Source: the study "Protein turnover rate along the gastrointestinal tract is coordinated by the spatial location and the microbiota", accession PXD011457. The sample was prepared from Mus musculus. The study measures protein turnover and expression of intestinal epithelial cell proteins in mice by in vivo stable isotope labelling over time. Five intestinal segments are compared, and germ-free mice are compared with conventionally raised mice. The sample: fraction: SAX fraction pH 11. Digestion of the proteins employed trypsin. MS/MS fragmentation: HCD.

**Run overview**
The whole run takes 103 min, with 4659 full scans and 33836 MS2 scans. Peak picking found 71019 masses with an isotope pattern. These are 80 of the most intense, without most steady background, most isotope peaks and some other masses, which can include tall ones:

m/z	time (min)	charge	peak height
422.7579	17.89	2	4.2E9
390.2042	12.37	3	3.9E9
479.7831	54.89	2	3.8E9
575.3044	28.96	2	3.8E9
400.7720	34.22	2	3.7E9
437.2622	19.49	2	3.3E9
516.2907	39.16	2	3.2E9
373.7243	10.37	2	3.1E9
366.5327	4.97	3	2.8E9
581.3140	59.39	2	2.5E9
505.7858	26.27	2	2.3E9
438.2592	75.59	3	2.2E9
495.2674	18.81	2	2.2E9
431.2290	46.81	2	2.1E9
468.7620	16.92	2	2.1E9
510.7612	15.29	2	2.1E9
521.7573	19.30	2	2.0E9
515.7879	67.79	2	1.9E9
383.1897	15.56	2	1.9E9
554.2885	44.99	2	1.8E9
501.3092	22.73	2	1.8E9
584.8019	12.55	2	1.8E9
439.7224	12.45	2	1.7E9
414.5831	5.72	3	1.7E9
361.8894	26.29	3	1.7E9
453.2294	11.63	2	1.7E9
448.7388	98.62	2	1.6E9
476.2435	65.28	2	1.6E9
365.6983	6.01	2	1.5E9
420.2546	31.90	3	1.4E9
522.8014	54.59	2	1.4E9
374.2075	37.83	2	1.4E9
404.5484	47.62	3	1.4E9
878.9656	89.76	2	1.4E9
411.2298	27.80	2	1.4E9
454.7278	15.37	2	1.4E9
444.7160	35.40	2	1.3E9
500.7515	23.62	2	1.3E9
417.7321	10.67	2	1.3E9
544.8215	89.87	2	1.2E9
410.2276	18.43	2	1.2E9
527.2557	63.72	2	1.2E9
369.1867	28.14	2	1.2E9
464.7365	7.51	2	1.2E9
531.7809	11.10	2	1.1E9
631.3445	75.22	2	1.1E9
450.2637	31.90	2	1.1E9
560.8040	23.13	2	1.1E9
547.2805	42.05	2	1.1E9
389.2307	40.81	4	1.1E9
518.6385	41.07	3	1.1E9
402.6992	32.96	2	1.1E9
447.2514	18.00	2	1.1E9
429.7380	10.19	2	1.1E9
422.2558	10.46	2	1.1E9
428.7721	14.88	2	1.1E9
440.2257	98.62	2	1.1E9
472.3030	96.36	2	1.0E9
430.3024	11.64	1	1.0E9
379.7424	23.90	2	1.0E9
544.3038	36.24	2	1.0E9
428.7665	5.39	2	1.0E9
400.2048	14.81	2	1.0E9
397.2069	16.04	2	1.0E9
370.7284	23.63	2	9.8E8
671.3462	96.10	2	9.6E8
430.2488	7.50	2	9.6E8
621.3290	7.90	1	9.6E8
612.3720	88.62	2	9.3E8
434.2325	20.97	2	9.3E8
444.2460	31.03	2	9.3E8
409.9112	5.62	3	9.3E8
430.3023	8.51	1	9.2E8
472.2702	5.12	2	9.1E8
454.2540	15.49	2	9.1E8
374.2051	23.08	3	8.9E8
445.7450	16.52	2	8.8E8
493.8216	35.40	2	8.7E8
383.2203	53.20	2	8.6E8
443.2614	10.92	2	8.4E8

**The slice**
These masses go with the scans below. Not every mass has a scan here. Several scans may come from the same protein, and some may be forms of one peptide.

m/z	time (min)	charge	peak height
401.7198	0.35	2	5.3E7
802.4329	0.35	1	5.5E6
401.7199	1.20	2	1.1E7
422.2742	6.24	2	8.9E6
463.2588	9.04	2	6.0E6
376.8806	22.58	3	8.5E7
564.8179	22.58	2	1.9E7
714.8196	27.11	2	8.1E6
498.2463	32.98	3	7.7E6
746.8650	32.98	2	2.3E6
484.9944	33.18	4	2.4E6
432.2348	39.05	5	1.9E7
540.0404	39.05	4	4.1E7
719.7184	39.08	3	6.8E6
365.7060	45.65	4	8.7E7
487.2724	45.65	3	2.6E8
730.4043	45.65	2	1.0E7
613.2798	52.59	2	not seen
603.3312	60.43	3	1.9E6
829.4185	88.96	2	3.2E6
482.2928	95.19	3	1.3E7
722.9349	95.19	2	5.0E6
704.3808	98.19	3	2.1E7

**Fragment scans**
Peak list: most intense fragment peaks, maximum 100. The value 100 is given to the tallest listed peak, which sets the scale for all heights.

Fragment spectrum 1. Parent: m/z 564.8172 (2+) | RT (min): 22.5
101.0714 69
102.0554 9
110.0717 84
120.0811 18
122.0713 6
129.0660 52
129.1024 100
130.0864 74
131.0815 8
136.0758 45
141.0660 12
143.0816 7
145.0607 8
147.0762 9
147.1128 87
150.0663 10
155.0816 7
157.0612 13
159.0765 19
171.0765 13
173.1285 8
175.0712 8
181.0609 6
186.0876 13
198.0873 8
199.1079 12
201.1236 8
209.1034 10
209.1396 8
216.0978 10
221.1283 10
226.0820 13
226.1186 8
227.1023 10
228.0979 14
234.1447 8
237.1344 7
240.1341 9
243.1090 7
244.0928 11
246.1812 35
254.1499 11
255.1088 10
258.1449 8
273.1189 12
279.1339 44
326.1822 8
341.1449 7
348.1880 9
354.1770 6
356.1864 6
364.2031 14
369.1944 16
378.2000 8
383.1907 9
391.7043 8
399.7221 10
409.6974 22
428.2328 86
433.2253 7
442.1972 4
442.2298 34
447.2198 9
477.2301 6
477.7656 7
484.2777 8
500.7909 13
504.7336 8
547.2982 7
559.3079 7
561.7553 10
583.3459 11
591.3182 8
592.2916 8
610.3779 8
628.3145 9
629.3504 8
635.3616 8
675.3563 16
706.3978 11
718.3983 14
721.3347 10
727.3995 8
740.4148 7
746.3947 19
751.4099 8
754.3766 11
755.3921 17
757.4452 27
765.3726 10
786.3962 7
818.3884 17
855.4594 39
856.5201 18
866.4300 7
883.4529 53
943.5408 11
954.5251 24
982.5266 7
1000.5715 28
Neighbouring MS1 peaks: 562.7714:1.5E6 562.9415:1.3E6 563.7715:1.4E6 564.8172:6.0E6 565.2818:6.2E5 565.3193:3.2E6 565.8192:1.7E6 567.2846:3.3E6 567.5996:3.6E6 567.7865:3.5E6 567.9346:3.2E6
Candidate sequences: {"GAGSVFRAHVK": "99%"}
Interpreted peaks:
| m/z | ion |
|---|---|
| 101.07 | a2+ |
| 110.07 | imm H |
| 120.08 | imm F |
| 129.07 | b2+ |
| 129.10 | y1-H2O+ |
| 130.09 | y1-NH3+ |
| 145.06 | int. GS |
| 147.11 | y1+ |
| 186.09 | b3+ |
| 198.09 | int. AGS-H2O |
| 209.10 | int. AH |
| 209.14 | int. HV-CO |
| 216.10 | int. AGS |
| 237.13 | int. HV |
| 246.18 | y2+ |
| 255.11 | b4-H2O+ |
| 273.12 | b4+ |
| 354.18 | b5-H2O+ |
| 433.23 | b9-H2O++ |
| 442.23 | b9++ |
| 500.79 | y9++ |
| 610.38 | y5+ |
| 675.36 | b7+ |
| 718.40 | a8+ |
| 740.41 | y6-NH3+ |
| 746.39 | b8+ |
| 757.45 | y6+ |
| 855.46 | a9+ |
| 856.52 | y7+ |
| 866.43 | b9-NH3+ |
| 883.45 | b9+ |
| 943.54 | y8+ |
| 954.53 | a10+ |
| 982.53 | b10+ |
| 1000.57 | y9+ |

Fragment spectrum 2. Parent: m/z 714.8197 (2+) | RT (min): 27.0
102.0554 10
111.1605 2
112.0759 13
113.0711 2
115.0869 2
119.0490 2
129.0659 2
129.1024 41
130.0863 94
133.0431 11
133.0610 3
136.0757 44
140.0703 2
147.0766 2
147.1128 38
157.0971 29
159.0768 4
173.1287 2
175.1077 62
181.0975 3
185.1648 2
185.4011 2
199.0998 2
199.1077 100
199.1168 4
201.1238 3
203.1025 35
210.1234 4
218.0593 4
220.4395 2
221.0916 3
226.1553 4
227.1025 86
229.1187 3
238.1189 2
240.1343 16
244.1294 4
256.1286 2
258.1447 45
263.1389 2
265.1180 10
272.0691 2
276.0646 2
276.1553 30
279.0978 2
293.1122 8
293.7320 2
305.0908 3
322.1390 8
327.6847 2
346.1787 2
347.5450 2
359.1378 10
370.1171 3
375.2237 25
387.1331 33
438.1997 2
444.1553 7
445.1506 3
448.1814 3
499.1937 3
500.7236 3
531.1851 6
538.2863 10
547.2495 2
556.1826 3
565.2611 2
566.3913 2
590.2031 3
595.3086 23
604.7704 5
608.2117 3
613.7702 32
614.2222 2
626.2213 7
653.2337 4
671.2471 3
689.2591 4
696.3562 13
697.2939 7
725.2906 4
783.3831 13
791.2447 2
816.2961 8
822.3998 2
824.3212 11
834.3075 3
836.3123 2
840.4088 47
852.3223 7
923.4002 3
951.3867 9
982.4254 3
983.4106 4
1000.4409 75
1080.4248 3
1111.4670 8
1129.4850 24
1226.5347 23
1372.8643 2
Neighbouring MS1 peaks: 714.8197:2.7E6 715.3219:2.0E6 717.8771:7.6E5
Candidate sequences: {"TTPEC[+57.0215]GSTGYVEK": "99%"}
Interpreted peaks:
| m/z | ion |
|---|---|
| 102.06 | imm E |
| 129.10 | y1-H2O+ |
| 130.09 | y1-NH3+ |
| 133.04 | imm C(cam) |
| 136.08 | imm Y |
| 147.11 | y1+ |
| 159.08 | int. TG |
| 175.11 | a2+ |
| 181.10 | int. TP-H2O |
| 199.11 | int. TP |
| 201.12 | int. VE-CO |
| 203.10 | b2+ |
| 218.06 | int. C[+57.0215]G |
| 221.09 | int. GY |
| 227.10 | int. PE |
| 229.12 | int. VE |
| 258.14 | y2-H2O+ |
| 263.14 | int. YV |
| 276.16 | y2+ |
| 305.09 | int. C[+57.0215]GS |
| 322.14 | int. TGY |
| 375.22 | y3+ |
| 387.13 | int. PEC[+57.0215] |
| 444.16 | int. PEC[+57.0215]G |
| 500.72 | y9++ |
| 531.19 | int. PEC[+57.0215]GS |
| 538.29 | y4+ |
| 595.31 | y5+ |
| 604.77 | y11-H2O++ |
| 613.77 | y11++ |
| 696.36 | y6+ |
| 783.38 | y7+ |
| 822.40 | y8-H2O+ |
| 840.41 | y8+ |
| 982.43 | y9-H2O+ |
| 983.41 | y9-NH3+ |
| 1000.44 | y9+ |
| 1111.47 | y10-H2O+ |
| 1129.49 | y10+ |
| 1226.53 | y11+ |

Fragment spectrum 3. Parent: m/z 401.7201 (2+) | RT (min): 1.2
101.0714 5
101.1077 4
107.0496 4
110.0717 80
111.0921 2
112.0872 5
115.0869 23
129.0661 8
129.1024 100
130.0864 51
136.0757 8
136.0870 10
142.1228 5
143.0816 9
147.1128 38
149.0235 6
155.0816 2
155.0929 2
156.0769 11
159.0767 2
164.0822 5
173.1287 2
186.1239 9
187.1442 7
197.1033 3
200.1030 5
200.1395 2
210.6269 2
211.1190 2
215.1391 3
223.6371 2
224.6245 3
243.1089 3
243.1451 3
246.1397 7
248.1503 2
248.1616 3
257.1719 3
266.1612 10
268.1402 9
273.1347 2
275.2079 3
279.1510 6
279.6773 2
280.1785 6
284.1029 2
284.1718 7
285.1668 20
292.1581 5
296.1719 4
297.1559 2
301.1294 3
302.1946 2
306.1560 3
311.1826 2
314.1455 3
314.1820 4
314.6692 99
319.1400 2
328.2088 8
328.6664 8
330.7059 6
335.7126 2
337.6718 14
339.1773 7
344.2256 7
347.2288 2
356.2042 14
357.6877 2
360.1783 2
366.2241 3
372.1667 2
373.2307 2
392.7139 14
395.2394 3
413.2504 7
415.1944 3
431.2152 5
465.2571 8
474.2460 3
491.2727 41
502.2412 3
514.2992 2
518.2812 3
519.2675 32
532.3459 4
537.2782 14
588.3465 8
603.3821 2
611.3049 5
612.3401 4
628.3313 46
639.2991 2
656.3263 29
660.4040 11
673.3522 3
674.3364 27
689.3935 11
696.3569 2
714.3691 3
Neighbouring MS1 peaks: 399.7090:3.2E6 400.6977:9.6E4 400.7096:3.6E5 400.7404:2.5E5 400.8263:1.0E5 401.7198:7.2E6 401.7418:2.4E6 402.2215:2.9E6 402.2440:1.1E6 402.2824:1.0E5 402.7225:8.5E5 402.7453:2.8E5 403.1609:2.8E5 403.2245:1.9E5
Candidate sequences: {"AGRAYHK": "98%"}
Interpreted peaks:
| m/z | ion |
|---|---|
| 101.07 | a2+ |
| 101.11 | imm K |
| 110.07 | imm H |
| 112.09 | imm R-NH3 |
| 129.07 | b2+ |
| 129.10 | y1-H2O+ |
| 130.09 | y1-NH3+ |
| 136.08 | imm Y |
| 147.11 | y1+ |
| 257.17 | a3+ |
| 266.16 | y2-H2O+ |
| 268.14 | b3-NH3+ |
| 284.17 | y2+ |
| 285.17 | b3+ |
| 328.21 | a4+ |
| 328.67 | b6++ |
| 339.18 | b4-NH3+ |
| 356.20 | b4+ |
| 357.69 | y6-NH3++ |
| 372.17 | int. AYH |
| 392.71 | precursor-H2O++ |
| 491.27 | a5+ |
| 502.24 | b5-NH3+ |
| 519.27 | b5+ |
| 628.33 | a6+ |
| 639.30 | b6-NH3+ |
| 656.33 | b6+ |
| 714.37 | y6-NH3+ |
Probably mixed in: AAGAGKVTK [z=2] - b2+ 143.08, b3+ 200.10, y2+ 248.16, y3+ 347.23, y5+ 532.35, y6+ 603.38, y7+ 660.40

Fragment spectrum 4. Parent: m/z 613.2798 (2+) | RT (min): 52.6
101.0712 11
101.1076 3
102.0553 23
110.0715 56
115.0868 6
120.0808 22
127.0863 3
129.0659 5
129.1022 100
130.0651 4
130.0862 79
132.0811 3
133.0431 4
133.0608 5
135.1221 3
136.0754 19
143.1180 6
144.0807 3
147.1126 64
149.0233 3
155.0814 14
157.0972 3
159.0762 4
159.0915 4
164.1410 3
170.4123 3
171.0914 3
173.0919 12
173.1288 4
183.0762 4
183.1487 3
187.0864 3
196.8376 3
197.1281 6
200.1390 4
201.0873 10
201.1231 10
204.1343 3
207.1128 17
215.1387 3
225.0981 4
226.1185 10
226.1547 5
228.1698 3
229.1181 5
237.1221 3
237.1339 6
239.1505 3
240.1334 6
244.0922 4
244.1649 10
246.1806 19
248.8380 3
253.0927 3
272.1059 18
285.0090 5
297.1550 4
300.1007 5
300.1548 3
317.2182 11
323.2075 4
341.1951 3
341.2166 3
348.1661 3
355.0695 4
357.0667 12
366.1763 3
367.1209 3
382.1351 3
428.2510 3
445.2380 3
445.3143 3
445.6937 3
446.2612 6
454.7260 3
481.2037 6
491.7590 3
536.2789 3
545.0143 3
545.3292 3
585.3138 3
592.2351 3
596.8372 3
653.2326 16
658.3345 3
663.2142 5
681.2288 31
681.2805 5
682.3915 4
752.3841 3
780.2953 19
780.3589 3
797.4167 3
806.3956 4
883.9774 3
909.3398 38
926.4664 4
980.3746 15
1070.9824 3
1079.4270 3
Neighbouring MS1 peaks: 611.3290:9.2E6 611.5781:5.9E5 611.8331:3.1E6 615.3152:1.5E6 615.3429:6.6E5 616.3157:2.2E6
Candidate sequences: {"C[+39.9949]GVEDHVEAVK": "70%"}
Interpreted peaks:
| m/z | ion |
|---|---|
| 101.11 | imm K |
| 102.06 | imm E |
| 110.07 | imm H |
| 129.10 | y1-H2O+ |
| 130.09 | y1-NH3+ |
| 147.11 | y1+ |
| 157.10 | int. GV |
| 173.09 | int. EA-CO |
| 183.08 | int. EA-H2O |
| 201.09 | int. EA |
| 201.12 | int. VE-CO |
| 225.10 | int. DH-CO |
| 228.17 | y2-H2O+ |
| 229.12 | int. VE |
| 237.13 | int. HV |
| 246.18 | y2+ |
| 253.09 | int. DH |
| 272.11 | a3+ |
| 300.10 | b3+ |
| 300.15 | int. VEA |
| 317.22 | y3+ |
| 348.17 | int. HVE-H2O |
| 366.18 | int. HVE |
| 382.14 | int. EDH |
| 428.25 | y4-H2O+ |
| 446.26 | y4+ |
| 454.73 | y8-H2O++ |
| 481.20 | int. VEDH |
| 545.33 | y5+ |
| 653.23 | a6+ |
| 663.21 | b6-H2O+ |
| 681.23 | b6+ |
| 682.39 | y6+ |
| 780.30 | b7+ |
| 797.42 | y7+ |
| 909.34 | b8+ |
| 980.37 | b9+ |

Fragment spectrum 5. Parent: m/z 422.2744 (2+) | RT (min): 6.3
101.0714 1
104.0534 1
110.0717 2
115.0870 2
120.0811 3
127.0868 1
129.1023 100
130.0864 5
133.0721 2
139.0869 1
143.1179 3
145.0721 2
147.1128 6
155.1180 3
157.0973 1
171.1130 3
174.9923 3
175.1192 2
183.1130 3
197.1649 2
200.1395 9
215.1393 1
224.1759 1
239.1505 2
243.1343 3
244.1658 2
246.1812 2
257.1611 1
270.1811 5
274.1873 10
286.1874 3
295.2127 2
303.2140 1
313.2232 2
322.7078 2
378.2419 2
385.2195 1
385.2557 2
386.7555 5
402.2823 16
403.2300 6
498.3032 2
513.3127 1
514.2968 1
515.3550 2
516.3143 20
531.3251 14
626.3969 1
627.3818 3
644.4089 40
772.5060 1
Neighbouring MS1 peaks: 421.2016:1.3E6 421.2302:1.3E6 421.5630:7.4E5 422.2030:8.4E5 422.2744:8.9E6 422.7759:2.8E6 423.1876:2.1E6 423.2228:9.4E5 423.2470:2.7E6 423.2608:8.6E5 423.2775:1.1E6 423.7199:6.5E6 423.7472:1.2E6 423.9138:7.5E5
Candidate sequences: {"AKLEVRK": "90%"}
Interpreted peaks:
| m/z | ion |
|---|---|
| 129.10 | y1-H2O+ |
| 130.09 | y1-NH3+ |
| 147.11 | y1+ |
| 183.11 | b2-NH3+ |
| 200.14 | b2+ |
| 257.16 | y4-H2O++ |
| 286.19 | y2-NH3+ |
| 295.21 | b3-H2O+ |
| 303.21 | y2+ |
| 313.22 | b3+ |
| 322.71 | y5++ |
| 378.24 | y6-NH3++ |
| 385.22 | int. EVR |
| 385.26 | y3-NH3+ |
| 386.76 | y6++ |
| 402.28 | y3+ |
| 498.30 | int. LEVR |
| 513.31 | y4-H2O+ |
| 514.30 | y4-NH3+ |
| 531.33 | y4+ |
| 626.40 | y5-H2O+ |
| 627.38 | y5-NH3+ |
| 644.41 | y5+ |
| 772.51 | y6+ |

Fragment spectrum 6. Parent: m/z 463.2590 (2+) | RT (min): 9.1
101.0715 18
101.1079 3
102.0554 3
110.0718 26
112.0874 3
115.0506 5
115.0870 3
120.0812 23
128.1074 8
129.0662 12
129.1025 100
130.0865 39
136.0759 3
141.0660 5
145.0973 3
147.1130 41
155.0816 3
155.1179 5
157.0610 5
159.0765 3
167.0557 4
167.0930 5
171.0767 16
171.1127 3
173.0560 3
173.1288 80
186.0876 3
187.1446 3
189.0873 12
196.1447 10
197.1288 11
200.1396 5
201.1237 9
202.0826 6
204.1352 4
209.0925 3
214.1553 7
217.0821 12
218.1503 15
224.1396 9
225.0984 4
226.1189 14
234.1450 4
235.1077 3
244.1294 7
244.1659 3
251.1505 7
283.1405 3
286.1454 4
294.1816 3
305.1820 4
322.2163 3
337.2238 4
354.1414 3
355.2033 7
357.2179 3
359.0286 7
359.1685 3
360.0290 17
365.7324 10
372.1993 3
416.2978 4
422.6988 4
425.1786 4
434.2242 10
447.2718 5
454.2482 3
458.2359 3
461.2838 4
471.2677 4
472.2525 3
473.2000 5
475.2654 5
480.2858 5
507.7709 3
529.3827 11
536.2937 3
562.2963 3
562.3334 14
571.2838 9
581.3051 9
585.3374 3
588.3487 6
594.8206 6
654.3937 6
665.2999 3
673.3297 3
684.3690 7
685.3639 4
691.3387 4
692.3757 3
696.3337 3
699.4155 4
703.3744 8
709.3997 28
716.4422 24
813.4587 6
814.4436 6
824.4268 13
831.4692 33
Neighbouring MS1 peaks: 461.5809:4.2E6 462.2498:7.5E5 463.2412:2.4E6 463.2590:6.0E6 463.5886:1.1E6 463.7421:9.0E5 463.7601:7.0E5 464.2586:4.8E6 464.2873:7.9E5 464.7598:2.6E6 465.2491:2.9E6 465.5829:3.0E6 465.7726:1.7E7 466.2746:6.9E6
Candidate sequences: {"QLLHSEAK": "99%"}
Interpreted peaks:
| m/z | ion |
|---|---|
| 101.07 | a1+ |
| 101.11 | imm K |
| 102.06 | imm E |
| 110.07 | imm H |
| 129.10 | y1-H2O+ |
| 130.09 | y1-NH3+ |
| 147.11 | y1+ |
| 200.14 | y2-H2O+ |
| 201.12 | y2-NH3+ |
| 214.16 | a2+ |
| 218.15 | y2+ |
| 224.14 | b2-H2O+ |
| 286.15 | y5++ |
| 337.22 | b3-H2O+ |
| 354.14 | int. HSE |
| 425.18 | int. HSEA |
| 434.22 | y4+ |
| 475.27 | b4-NH3+ |
| 562.30 | b5-NH3+ |
| 571.28 | y5+ |
| 684.37 | y6+ |
| 691.34 | b6-NH3+ |

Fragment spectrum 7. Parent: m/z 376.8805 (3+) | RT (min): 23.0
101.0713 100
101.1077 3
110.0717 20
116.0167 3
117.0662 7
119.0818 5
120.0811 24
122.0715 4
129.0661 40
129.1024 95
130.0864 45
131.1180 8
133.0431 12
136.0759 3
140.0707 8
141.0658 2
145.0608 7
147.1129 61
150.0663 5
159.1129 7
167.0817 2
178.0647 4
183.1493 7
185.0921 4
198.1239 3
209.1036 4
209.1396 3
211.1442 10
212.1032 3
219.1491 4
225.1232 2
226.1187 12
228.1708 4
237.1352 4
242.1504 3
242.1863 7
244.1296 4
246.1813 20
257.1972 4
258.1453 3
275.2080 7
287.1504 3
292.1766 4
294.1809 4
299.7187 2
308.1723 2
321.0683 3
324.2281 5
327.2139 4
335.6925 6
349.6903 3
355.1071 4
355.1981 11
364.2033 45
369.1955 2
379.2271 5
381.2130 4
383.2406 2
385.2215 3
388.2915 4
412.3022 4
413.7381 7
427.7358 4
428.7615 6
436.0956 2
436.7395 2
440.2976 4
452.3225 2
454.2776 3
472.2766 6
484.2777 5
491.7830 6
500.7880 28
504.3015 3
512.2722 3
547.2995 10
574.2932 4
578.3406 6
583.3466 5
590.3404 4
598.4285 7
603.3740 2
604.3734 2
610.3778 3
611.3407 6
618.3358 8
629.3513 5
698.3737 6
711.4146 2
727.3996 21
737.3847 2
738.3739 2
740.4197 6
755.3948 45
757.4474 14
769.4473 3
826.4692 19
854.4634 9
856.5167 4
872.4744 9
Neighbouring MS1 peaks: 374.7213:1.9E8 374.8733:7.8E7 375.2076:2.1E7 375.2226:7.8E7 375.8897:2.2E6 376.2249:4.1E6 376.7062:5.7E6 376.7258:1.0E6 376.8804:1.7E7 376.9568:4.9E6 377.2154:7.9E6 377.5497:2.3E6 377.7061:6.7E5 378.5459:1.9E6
The same neutral mass as scan 1, in a different charge state and at about the same time. Shared peaks include scan 1's b2+, y1+, y2+, y5+, y6+, y7+ and y9++.
Candidate sequences: {"GAGSVFRAHVK": "99%"}
Interpreted peaks:
| m/z | ion |
|---|---|
| 101.07 | a2+ |
| 101.11 | imm K |
| 110.07 | imm H |
| 117.07 | int. GS-CO |
| 120.08 | imm F |
| 129.07 | b2+ |
| 129.10 | y1-H2O+ |
| 130.09 | y1-NH3+ |
| 145.06 | int. GS |
| 147.11 | y1+ |
| 209.10 | int. AH |
| 209.14 | int. HV-CO |
| 226.12 | int. GSV-H2O |
| 228.17 | y2-H2O+ |
| 237.14 | int. HV |
| 244.13 | int. GSV |
| 246.18 | y2+ |
| 308.17 | int. AHV |
| 379.23 | y6++ |
| 383.24 | y3+ |
| 428.76 | y7++ |
| 454.28 | y4+ |
| 472.28 | y8++ |
| 491.78 | y9-H2O++ |
| 500.79 | y9++ |
| 512.27 | int. FRAH |
| 610.38 | y5+ |
| 740.42 | y6-NH3+ |
| 757.45 | y6+ |
| 856.52 | y7+ |

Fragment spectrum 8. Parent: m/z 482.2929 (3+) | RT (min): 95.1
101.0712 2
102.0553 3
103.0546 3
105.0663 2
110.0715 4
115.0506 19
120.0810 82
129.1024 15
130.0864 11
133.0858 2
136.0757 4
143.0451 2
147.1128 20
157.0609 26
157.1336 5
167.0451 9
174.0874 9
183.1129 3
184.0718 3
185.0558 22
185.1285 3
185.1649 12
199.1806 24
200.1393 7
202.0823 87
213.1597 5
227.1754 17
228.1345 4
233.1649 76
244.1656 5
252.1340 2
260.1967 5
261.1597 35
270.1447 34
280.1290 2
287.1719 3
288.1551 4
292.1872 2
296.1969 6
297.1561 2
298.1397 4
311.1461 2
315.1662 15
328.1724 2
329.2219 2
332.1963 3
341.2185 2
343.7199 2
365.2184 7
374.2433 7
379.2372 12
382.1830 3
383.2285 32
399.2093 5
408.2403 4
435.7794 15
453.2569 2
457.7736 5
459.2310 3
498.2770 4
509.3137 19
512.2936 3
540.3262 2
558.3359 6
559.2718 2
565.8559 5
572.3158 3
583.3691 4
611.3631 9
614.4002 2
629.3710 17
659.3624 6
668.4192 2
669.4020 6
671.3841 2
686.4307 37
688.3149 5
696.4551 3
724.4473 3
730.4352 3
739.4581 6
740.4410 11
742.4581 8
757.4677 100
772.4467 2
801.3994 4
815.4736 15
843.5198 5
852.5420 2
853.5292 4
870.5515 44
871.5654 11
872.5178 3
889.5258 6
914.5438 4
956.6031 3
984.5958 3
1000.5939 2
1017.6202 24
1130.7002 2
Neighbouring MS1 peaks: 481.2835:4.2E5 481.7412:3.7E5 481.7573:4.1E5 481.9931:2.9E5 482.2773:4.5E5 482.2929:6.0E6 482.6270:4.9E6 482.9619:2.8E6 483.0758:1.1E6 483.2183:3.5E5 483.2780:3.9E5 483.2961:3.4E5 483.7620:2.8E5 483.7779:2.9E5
Candidate sequences: {"SNLIFLAGNRVLK": "99%"}
Interpreted peaks:
| m/z | ion |
|---|---|
| 120.08 | imm F |
| 129.10 | y1-H2O+ |
| 130.09 | y1-NH3+ |
| 147.11 | y1+ |
| 157.13 | int. LA-CO |
| 174.09 | a2+ |
| 184.07 | b2-H2O+ |
| 185.06 | b2-NH3+ |
| 185.13 | int. LA |
| 185.16 | int. VL-CO |
| 199.18 | int. LI-CO |
| 200.14 | int. NL-CO |
| 202.08 | b2+ |
| 213.16 | int. VL |
| 227.18 | int. LI |
| 228.13 | int. NL |
| 233.16 | int. IF-CO |
| 260.20 | y2+ |
| 261.16 | int. IF |
| 287.17 | a3+ |
| 297.16 | b3-H2O+ |
| 298.14 | b3-NH3+ |
| 315.17 | b3+ |
| 328.17 | int. GNR |
| 332.20 | int. FLA |
| 341.22 | int. NLI |
| 343.72 | y6++ |
| 374.24 | int. LIF |
| 379.24 | y7++ |
| 399.21 | int. AGNR |
| 435.78 | y8++ |
| 509.31 | y9++ |
| 565.86 | y10++ |
| 669.40 | y6-NH3+ |
| 686.43 | y6+ |
| 740.44 | y7-NH3+ |
| 757.47 | y7+ |
| 853.53 | y8-NH3+ |
| 870.55 | y8+ |
| 1000.59 | y9-NH3+ |
| 1017.62 | y9+ |
| 1130.70 | y10+ |

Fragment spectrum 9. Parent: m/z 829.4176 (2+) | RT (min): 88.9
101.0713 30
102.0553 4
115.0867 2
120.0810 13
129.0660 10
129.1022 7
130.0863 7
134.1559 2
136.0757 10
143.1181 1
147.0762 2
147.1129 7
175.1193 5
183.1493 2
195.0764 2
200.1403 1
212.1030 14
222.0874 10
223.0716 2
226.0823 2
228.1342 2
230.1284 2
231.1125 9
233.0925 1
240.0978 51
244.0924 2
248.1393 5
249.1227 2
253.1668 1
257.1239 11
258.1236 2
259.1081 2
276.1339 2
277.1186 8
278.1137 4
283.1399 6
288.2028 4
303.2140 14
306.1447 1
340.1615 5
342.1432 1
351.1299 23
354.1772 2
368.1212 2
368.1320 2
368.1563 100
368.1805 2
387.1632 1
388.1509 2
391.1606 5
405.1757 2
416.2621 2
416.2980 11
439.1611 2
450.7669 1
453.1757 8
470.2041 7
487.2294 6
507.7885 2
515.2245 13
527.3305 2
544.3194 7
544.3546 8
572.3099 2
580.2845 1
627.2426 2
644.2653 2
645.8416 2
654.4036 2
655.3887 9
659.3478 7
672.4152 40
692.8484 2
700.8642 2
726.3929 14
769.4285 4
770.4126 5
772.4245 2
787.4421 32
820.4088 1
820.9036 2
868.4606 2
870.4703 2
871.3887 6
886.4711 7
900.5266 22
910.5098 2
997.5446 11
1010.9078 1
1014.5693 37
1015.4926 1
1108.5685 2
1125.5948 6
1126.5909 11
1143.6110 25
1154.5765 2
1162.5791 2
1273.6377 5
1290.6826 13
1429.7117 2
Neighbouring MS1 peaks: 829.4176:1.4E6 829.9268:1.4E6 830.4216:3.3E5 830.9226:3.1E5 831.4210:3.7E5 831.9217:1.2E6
Candidate sequences: {"[-17.0265]-QQQFENLDQQLRK": "99%"}
Interpreted peaks:
| m/z | ion |
|---|---|
| 101.07 | imm Q |
| 102.06 | imm E |
| 120.08 | imm F |
| 129.10 | y1-H2O+ |
| 130.09 | y1-NH3+ |
| 147.11 | y1+ |
| 200.14 | int. NL-CO |
| 212.10 | a2+ |
| 222.09 | b2-H2O+ |
| 223.07 | b2-NH3+ |
| 226.08 | int. EN-H2O |
| 228.13 | int. NL |
| 240.10 | b2+ |
| 244.09 | int. EN |
| 248.14 | int. QF-CO |
| 249.12 | int. FE-CO |
| 257.12 | int. QQ |
| 259.11 | int. FE-H2O |
| 276.13 | int. QF |
| 277.12 | int. FE |
| 303.21 | y2+ |
| 340.16 | a3+ |
| 351.13 | b3-NH3+ |
| 368.16 | b3+ |
| 387.16 | int. QFE-H2O |
| 391.16 | int. FEN |
| 405.18 | int. QFE |
| 416.30 | y3+ |
| 450.77 | y7++ |
| 487.23 | a4+ |
| 507.79 | y8++ |
| 515.22 | b4+ |
| 527.33 | y4-NH3+ |
| 544.35 | y4+ |
| 572.31 | y9++ |
| 627.24 | b5-NH3+ |
| 644.27 | b5+ |
| 645.84 | y10++ |
| 655.39 | y5-NH3+ |
| 672.42 | y5+ |
| 700.86 | y11-H2O++ |
| 769.43 | y6-H2O+ |
| 770.41 | y6-NH3+ |
| 787.44 | y6+ |
| 820.41 | precursor-H2O++ |
| 820.90 | precursor-NH3++ |
| 871.39 | b7+ |
| 900.53 | y7+ |
| 997.54 | y8-NH3+ |
| 1014.57 | y8+ |
| 1125.59 | y9-H2O+ |
| 1126.59 | y9-NH3+ |
| 1143.61 | y9+ |
| 1290.68 | y10+ |

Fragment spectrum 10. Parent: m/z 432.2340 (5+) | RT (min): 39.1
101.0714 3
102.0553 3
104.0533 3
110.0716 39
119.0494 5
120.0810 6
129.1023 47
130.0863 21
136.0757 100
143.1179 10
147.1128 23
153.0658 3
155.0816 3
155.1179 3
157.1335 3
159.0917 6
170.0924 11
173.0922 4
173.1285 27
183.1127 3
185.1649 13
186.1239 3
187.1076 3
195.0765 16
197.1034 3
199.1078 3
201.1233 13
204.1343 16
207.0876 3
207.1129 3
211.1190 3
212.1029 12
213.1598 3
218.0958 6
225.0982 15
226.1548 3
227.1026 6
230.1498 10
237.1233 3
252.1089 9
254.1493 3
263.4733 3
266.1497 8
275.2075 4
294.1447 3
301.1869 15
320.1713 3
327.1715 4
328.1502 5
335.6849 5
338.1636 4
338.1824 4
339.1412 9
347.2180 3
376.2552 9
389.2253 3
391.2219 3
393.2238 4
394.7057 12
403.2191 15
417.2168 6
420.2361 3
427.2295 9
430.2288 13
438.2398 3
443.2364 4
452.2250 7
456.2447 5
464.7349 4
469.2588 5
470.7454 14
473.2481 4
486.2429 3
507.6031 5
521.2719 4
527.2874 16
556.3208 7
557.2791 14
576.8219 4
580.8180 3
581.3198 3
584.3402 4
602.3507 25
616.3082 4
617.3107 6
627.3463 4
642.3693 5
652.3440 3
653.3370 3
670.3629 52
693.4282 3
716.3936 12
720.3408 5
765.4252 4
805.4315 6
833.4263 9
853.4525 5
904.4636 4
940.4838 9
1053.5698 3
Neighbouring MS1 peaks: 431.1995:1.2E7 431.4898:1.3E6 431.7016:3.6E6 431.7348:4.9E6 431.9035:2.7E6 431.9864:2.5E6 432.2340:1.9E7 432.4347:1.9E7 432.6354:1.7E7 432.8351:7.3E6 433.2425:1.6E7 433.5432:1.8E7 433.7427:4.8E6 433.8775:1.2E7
Candidate sequences: {"LARASGNYATVISHNPETKK": "99%"}
Interpreted peaks:
| m/z | ion |
|---|---|
| 102.06 | imm E |
| 110.07 | imm H |
| 129.10 | y1-H2O+ |
| 130.09 | y1-NH3+ |
| 136.08 | imm Y |
| 147.11 | y1+ |
| 155.08 | int. AT-H2O |
| 157.13 | a2+ |
| 173.09 | int. AT |
| 173.13 | int. TV-CO |
| 183.11 | int. TV-H2O |
| 185.16 | int. VI-CO |
| 197.10 | int. SH-CO |
| 199.11 | int. PE-CO |
| 201.12 | int. TV |
| 207.09 | int. SH-H2O |
| 212.10 | int. NP |
| 213.16 | int. VI |
| 225.10 | int. SH |
| 227.10 | int. PE |
| 230.15 | int. TK |
| 252.11 | int. HN |
| 275.21 | y2+ |
| 320.17 | int. ISH-H2O |
| 327.17 | b7-NH3++ |
| 328.15 | int. PET |
| 335.68 | b7++ |
| 338.18 | int. ISH |
| 339.14 | int. SHN |
| 376.26 | y3+ |
| 417.22 | b8++ |
| 427.23 | y7++ |
| 452.23 | int. ISHN |
| 456.24 | int. PETK |
| 470.75 | y8++ |
| 527.29 | y9++ |
| 556.32 | b6+ |
| 576.82 | y10++ |
| 584.34 | y5-H2O+ |
| 602.35 | y5+ |
| 627.35 | y11++ |
| 642.37 | a7+ |
| 653.34 | b7-NH3+ |
| 670.36 | b7+ |
| 716.39 | y6+ |
| 805.43 | a8+ |
| 833.43 | b8+ |
| 853.45 | y7+ |
| 904.46 | b9+ |
| 940.48 | y8+ |
| 1053.57 | y9+ |

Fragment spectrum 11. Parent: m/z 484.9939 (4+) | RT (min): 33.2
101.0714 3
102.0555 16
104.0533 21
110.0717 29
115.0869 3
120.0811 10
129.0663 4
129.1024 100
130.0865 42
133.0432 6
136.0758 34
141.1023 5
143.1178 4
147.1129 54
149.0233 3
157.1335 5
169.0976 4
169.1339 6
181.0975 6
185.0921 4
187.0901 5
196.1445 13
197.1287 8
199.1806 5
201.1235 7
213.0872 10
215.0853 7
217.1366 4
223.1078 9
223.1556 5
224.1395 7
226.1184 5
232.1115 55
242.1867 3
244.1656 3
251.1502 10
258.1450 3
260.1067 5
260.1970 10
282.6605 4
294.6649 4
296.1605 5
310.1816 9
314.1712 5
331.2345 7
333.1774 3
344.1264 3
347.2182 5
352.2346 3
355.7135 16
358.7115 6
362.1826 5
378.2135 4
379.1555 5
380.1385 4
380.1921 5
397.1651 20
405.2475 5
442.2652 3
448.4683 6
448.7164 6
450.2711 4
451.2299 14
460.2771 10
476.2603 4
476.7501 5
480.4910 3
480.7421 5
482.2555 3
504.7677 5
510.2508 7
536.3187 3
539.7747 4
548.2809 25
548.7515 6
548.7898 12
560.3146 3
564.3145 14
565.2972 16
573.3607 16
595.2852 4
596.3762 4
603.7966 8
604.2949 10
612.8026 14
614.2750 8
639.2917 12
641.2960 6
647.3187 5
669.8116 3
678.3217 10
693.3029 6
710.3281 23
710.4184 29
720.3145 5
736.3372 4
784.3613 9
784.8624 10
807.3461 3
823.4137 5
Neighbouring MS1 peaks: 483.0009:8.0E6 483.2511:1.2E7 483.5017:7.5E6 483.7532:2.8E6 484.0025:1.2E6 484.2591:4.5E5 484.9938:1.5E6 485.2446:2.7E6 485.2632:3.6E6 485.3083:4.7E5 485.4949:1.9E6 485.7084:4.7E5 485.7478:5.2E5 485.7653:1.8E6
Candidate sequences: {"QIKPDMESYERQREK": "99%"}
Interpreted peaks:
| m/z | ion |
|---|---|
| 101.07 | a1+ |
| 102.06 | imm E |
| 104.05 | imm M |
| 129.10 | y1-H2O+ |
| 130.09 | y1-NH3+ |
| 136.08 | imm Y |
| 147.11 | y1+ |
| 224.14 | b2-H2O+ |
| 258.15 | y2-H2O+ |
| 282.66 | b5-H2O++ |
| 344.13 | int. PDM |
| 352.23 | b3-H2O+ |
| 358.71 | y5++ |
| 450.27 | b4-NH3+ |
| 480.49 | precursor-H2O++++ |
| 480.74 | precursor-NH3++++ |
| 504.77 | y7++ |
| 548.28 | y8++ |
| 560.31 | y4+ |
| 564.31 | b5-H2O+ |
| 565.30 | b5-NH3+ |
| 603.80 | y9-H2O++ |
| 604.29 | y9-NH3++ |
| 612.80 | y9++ |
| 669.81 | y10-NH3++ |
| 678.32 | y10++ |
| 784.36 | y12++ |
| 784.86 | y12++ isotope |
Probably mixed in: C[+57.0215]VHLEALK [z=2] - b2+ 260.11, y2+ 260.20, y3+ 331.23, b3+ 397.17, y4+ 460.28, b4+ 510.25, y5+ 573.36, b5+ 639.29, b6+ 710.33, y6+ 710.42, b7+ 823.41

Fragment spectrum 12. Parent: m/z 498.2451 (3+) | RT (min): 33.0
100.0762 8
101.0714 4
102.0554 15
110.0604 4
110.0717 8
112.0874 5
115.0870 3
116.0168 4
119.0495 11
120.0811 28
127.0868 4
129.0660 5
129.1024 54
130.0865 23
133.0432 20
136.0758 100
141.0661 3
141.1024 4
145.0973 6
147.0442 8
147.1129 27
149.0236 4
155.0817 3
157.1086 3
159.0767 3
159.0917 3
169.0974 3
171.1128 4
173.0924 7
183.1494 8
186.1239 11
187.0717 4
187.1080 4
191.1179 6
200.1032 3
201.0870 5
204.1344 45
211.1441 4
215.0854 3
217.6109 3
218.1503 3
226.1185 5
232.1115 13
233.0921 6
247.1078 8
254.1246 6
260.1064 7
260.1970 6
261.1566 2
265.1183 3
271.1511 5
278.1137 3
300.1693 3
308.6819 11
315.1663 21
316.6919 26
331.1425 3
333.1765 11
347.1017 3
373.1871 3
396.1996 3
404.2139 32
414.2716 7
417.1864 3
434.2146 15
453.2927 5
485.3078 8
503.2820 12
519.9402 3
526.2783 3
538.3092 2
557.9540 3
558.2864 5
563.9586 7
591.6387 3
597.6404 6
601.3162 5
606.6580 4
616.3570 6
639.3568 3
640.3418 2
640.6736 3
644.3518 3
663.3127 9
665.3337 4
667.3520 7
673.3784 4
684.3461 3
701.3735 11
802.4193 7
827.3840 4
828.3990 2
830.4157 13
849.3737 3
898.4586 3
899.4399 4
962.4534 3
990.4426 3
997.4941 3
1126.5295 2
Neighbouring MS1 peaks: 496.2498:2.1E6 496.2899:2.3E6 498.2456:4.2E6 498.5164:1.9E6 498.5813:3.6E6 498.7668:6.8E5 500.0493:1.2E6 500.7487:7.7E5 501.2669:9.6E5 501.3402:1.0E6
Candidate sequences: {"YNRPLGEC[+57.0215]VAEGK": "99%"}
Interpreted peaks:
| m/z | ion |
|---|---|
| 102.06 | imm E |
| 112.09 | imm R-NH3 |
| 129.10 | y1-H2O+ |
| 130.09 | y1-NH3+ |
| 133.04 | imm C(cam) |
| 136.08 | imm Y |
| 147.11 | y1+ |
| 159.08 | int. GE-CO |
| 171.11 | int. LG |
| 173.09 | int. AE-CO |
| 183.15 | int. PL-CO |
| 186.12 | y2-H2O+ |
| 187.07 | int. GE |
| 187.11 | y2-NH3+ |
| 201.09 | int. AE |
| 204.13 | y2+ |
| 211.14 | int. PL |
| 217.61 | b3++ |
| 260.11 | b2-H2O+ |
| 271.15 | int. NR |
| 278.11 | b2+ |
| 315.17 | y3-H2O+ |
| 331.14 | int. C[+57.0215]VA |
| 333.18 | y3+ |
| 347.10 | int. GEC[+57.0215] |
| 404.21 | y4+ |
| 417.19 | b3-NH3+ |
| 434.21 | b3+ |
| 503.28 | y5+ |
| 616.36 | a5+ |
| 644.35 | b5+ |
| 663.31 | y6+ |
| 665.33 | y12++ |
| 673.38 | a6+ |
| 684.35 | b6-NH3+ |
| 701.37 | b6+ |
| 802.42 | a7+ |
| 830.42 | b7+ |
| 849.37 | y8+ |
| 962.45 | y9+ |
| 990.44 | b8+ |

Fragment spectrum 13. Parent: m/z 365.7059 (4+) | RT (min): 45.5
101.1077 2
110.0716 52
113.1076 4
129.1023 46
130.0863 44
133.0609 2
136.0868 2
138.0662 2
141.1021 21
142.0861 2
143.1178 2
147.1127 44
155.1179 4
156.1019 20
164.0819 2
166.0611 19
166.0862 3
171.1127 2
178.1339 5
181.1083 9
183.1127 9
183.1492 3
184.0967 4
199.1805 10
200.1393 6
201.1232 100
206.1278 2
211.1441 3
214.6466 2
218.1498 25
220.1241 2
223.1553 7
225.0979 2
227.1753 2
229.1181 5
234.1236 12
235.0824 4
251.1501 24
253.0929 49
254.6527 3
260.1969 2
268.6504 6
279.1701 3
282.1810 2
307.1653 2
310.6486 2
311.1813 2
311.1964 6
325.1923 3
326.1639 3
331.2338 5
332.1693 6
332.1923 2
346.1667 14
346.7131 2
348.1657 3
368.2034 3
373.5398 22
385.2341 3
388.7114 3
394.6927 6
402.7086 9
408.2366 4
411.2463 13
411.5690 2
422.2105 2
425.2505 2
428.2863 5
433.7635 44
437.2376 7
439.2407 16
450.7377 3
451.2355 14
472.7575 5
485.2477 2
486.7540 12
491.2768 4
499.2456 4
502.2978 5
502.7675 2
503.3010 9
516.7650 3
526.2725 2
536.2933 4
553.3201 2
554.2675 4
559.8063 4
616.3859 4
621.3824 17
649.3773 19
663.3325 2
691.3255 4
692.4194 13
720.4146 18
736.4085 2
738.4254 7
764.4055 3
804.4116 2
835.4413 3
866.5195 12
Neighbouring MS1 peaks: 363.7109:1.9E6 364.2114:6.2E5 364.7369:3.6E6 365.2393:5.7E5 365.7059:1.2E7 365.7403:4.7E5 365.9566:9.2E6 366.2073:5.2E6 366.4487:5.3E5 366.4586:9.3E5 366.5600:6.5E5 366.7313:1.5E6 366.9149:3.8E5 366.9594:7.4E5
Candidate sequences: {"DIIHDPGRGAPLAK": "99%"}
Interpreted peaks:
| m/z | ion |
|---|---|
| 101.11 | imm K |
| 110.07 | imm H |
| 129.10 | y1-H2O+ |
| 130.09 | y1-NH3+ |
| 147.11 | y1+ |
| 200.14 | y2-H2O+ |
| 201.12 | a2+ |
| 214.65 | y4++ |
| 218.15 | y2+ |
| 229.12 | b2+ |
| 282.18 | int. APL |
| 311.18 | int. PGR |
| 331.23 | y3+ |
| 368.20 | int. PGRG |
| 373.54 | y11+++ |
| 385.23 | y8++ |
| 425.25 | y9-NH3++ |
| 428.29 | y4+ |
| 433.76 | y9++ |
| 439.24 | int. PGRGA |
| 491.28 | y10++ |
| 516.77 | b10++ |
| 536.29 | int. PGRGAP |
| 559.81 | y11++ |
| 866.52 | y9+ |

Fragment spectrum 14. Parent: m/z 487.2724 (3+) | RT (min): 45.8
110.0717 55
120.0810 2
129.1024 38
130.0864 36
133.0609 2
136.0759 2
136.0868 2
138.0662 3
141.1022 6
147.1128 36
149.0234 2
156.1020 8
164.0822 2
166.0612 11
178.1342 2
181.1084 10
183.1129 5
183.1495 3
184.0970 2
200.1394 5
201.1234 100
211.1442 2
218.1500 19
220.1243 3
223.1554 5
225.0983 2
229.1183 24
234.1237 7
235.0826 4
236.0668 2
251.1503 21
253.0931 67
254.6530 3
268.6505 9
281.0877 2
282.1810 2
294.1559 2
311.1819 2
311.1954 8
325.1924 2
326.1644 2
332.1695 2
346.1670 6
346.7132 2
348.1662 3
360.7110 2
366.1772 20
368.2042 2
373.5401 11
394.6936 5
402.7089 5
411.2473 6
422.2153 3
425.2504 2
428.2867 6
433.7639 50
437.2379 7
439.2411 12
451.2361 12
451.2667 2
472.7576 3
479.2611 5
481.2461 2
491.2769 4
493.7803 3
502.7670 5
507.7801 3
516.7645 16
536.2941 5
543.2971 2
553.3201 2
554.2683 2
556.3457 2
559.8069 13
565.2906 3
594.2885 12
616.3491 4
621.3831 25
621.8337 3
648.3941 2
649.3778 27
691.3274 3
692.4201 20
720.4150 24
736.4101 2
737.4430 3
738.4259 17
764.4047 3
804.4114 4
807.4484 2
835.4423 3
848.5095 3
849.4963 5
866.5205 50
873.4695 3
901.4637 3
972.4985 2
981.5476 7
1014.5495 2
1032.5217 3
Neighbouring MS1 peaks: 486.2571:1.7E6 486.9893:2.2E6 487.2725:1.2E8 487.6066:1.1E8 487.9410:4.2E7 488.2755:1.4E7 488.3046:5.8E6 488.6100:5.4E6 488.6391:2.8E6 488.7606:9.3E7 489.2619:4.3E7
Same neutral mass as scan 13, in a different charge state and at about the same time. The peaks in common include that scan's y1+, y2+, y4+, y9+, y9++, y10++, y11++ and y11+++.
Candidate sequences: {"DIIHDPGRGAPLAK": "99%"}
Interpreted peaks:
| m/z | ion |
|---|---|
| 110.07 | imm H |
| 129.10 | y1-H2O+ |
| 130.09 | y1-NH3+ |
| 147.11 | y1+ |
| 183.15 | int. PL-CO |
| 200.14 | y2-H2O+ |
| 201.12 | a2+ |
| 211.14 | int. PL |
| 218.15 | y2+ |
| 223.16 | int. IH-CO |
| 225.10 | int. HD-CO |
| 229.12 | b2+ |
| 251.15 | int. IH |
| 253.09 | int. HD |
| 282.18 | int. APL |
| 311.18 | int. PGR |
| 366.18 | int. IHD |
| 368.20 | int. PGRG |
| 373.54 | y11+++ |
| 425.25 | y9-NH3++ |
| 428.29 | y4+ |
| 433.76 | y9++ |
| 439.24 | int. PGRGA |
| 451.27 | a4+ |
| 479.26 | b4+ |
| 481.25 | b9++ |
| 491.28 | y10++ |
| 516.76 | b10++ |
| 536.29 | int. PGRGAP |
| 556.35 | y6+ |
| 559.81 | y11++ |
| 565.29 | b11++ |
| 594.29 | b5+ |
| 616.35 | y12++ |
| 621.83 | b12++ |
| 849.50 | y9-NH3+ |
| 866.52 | y9+ |
| 981.55 | y10+ |
| 1032.52 | b10+ |

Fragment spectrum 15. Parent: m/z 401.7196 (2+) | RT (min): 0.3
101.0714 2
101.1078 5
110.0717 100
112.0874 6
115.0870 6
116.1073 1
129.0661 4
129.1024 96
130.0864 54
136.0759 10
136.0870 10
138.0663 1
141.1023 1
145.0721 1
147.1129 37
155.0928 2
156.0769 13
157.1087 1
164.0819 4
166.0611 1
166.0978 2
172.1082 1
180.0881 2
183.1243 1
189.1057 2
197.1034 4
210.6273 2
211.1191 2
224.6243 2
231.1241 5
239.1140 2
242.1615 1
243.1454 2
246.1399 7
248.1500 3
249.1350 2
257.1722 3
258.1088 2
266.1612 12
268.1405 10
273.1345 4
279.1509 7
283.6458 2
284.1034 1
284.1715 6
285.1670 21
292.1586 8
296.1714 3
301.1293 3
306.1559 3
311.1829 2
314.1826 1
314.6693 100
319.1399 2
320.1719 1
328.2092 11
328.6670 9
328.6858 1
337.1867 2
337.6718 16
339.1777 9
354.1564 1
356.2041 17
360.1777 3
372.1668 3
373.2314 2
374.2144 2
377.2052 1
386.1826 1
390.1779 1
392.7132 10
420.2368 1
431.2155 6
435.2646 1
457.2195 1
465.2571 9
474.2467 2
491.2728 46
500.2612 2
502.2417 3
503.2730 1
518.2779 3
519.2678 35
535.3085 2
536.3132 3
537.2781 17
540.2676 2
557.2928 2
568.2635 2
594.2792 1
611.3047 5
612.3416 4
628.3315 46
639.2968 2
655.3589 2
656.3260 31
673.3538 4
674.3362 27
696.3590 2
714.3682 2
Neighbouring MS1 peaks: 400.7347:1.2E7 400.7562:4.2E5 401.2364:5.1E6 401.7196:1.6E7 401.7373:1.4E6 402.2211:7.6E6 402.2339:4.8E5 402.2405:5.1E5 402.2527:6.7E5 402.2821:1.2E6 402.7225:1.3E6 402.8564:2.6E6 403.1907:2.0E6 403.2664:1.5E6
Same precursor as scan 3. Recurring here: that scan's b2+, b3+, b4+, b5+, b6+, b6++, y1+ and y2+.
Candidate sequences: {"AGRAYHK": "99%"}
Interpreted peaks:
| m/z | ion |
|---|---|
| 101.07 | a2+ |
| 101.11 | imm K |
| 110.07 | imm H |
| 112.09 | imm R-NH3 |
| 129.07 | b2+ |
| 129.10 | y1-H2O+ |
| 130.09 | y1-NH3+ |
| 136.08 | imm Y |
| 147.11 | y1+ |
| 257.17 | a3+ |
| 266.16 | y2-H2O+ |
| 268.14 | b3-NH3+ |
| 284.17 | y2+ |
| 285.17 | b3+ |
| 328.21 | a4+ |
| 328.67 | b6++ |
| 339.18 | b4-NH3+ |
| 356.20 | b4+ |
| 372.17 | int. AYH |
| 392.71 | precursor-H2O++ |
| 491.27 | a5+ |
| 500.26 | y4-H2O+ |
| 502.24 | b5-NH3+ |
| 518.28 | y4+ |
| 519.27 | b5+ |
| 628.33 | a6+ |
| 639.30 | b6-NH3+ |
| 656.33 | b6+ |
| 714.37 | y6-NH3+ |

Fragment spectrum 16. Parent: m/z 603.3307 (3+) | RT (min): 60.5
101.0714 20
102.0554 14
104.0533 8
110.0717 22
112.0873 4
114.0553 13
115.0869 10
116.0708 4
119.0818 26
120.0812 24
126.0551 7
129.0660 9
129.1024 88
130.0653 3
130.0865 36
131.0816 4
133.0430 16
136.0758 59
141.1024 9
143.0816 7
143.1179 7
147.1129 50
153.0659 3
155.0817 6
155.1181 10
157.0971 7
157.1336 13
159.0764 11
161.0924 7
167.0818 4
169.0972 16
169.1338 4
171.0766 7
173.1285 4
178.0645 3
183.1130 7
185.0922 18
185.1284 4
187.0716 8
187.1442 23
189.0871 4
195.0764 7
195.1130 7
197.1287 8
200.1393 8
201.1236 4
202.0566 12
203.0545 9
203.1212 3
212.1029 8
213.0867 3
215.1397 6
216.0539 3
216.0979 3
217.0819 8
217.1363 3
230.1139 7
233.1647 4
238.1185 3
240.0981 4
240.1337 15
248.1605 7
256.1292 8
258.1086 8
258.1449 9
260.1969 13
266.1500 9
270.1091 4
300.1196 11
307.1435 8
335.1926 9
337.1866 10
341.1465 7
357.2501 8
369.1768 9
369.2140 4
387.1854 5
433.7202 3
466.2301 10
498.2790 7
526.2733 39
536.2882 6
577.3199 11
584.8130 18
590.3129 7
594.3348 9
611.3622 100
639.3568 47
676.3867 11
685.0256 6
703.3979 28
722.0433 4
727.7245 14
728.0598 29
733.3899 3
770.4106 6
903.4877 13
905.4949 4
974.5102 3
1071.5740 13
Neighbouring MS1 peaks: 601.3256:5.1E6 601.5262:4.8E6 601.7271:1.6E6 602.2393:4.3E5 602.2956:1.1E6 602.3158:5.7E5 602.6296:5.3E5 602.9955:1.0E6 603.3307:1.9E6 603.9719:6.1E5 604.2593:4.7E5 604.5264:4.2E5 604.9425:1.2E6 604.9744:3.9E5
Candidate sequences: {"RASGPGIPPAAEPSALSTK picked at isotope +1": "99%"}
Interpreted peaks:
| m/z | ion |
|---|---|
| 102.06 | imm E |
| 112.09 | imm R-NH3 |
| 116.07 | y2-NH3++ |
| 129.10 | y1-H2O+ |
| 130.09 | y1-NH3+ |
| 147.11 | y1+ |
| 212.10 | int. GPG |
| 216.10 | int. ASG |
| 238.12 | int. PSA-H2O |
| 240.13 | int. PAA |
| 248.16 | y2+ |
| 256.13 | int. PSA |
| 266.15 | int. PPA |
| 335.19 | y3+ |
| 337.19 | int. PPAA |
| 369.18 | int. PAAE |
| 369.21 | int. PSAL |
| 466.23 | int. PPAAE |
| 498.28 | a6+ |
| 526.27 | b6+ |
| 536.29 | y11++ |
| 584.81 | y12++ |
| 611.36 | a7+ |
| 639.36 | b7+ |
| 703.40 | y7+ |
| 974.51 | y10+ |
| 1071.57 | y11+ |

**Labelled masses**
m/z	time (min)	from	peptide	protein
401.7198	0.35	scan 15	AGRAYHK	Rpl8
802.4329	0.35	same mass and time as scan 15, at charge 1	AGRAYHK	Rpl8
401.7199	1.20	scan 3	AGRAYHK	Rpl8
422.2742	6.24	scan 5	AKLEVRK	-
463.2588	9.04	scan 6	QLLHSEAK	Erbb3
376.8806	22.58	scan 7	GAGSVFRAHVK	Rpl8
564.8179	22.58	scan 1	GAGSVFRAHVK	Rpl8
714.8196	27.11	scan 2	TTPEC[+57.0215]GSTGYVEK	Jtb
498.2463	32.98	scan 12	YNRPLGEC[+57.0215]VAEGK	Erbb3
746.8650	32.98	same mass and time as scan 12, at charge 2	YNRPLGEC[+57.0215]VAEGK	Erbb3
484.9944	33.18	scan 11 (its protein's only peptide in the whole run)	QIKPDMESYERQREK	Syf2 (rests on one peptide)
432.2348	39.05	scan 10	LARASGNYATVISHNPETKK	Rpl8
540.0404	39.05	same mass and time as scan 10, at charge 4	LARASGNYATVISHNPETKK	Rpl8
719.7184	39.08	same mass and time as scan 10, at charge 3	LARASGNYATVISHNPETKK	Rpl8
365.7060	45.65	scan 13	DIIHDPGRGAPLAK	Rpl8
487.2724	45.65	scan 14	DIIHDPGRGAPLAK	Rpl8
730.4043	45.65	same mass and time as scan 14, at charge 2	DIIHDPGRGAPLAK	Rpl8
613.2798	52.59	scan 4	C[+39.9949]GVEDHVEAVK (uncertain)	Aarsd1, if the peptide is right
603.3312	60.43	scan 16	RASGPGIPPAAEPSALSTK picked at isotope +1	Erbb3
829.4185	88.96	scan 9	[-17.0265]-QQQFENLDQQLRK	Snx2
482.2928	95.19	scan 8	SNLIFLAGNRVLK	Aarsd1
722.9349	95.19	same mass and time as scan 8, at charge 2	SNLIFLAGNRVLK	Aarsd1
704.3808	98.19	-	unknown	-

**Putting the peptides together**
- Scans 1, 3, 7, 10, 13, 14 and 15: 4 peptides of Large ribosomal subunit protein uL2 (Rpl8, P62918). These scans cover residues 11-21, 47-60, 126-145 and 182-188 of its 257 residues.
- Scans 6, 12 and 16: 3 peptides of Receptor tyrosine-protein kinase erbB-3 (Erbb3, Q61526). These scans cover residues 486-498, 863-870 and 978-996 of its 1339 residues.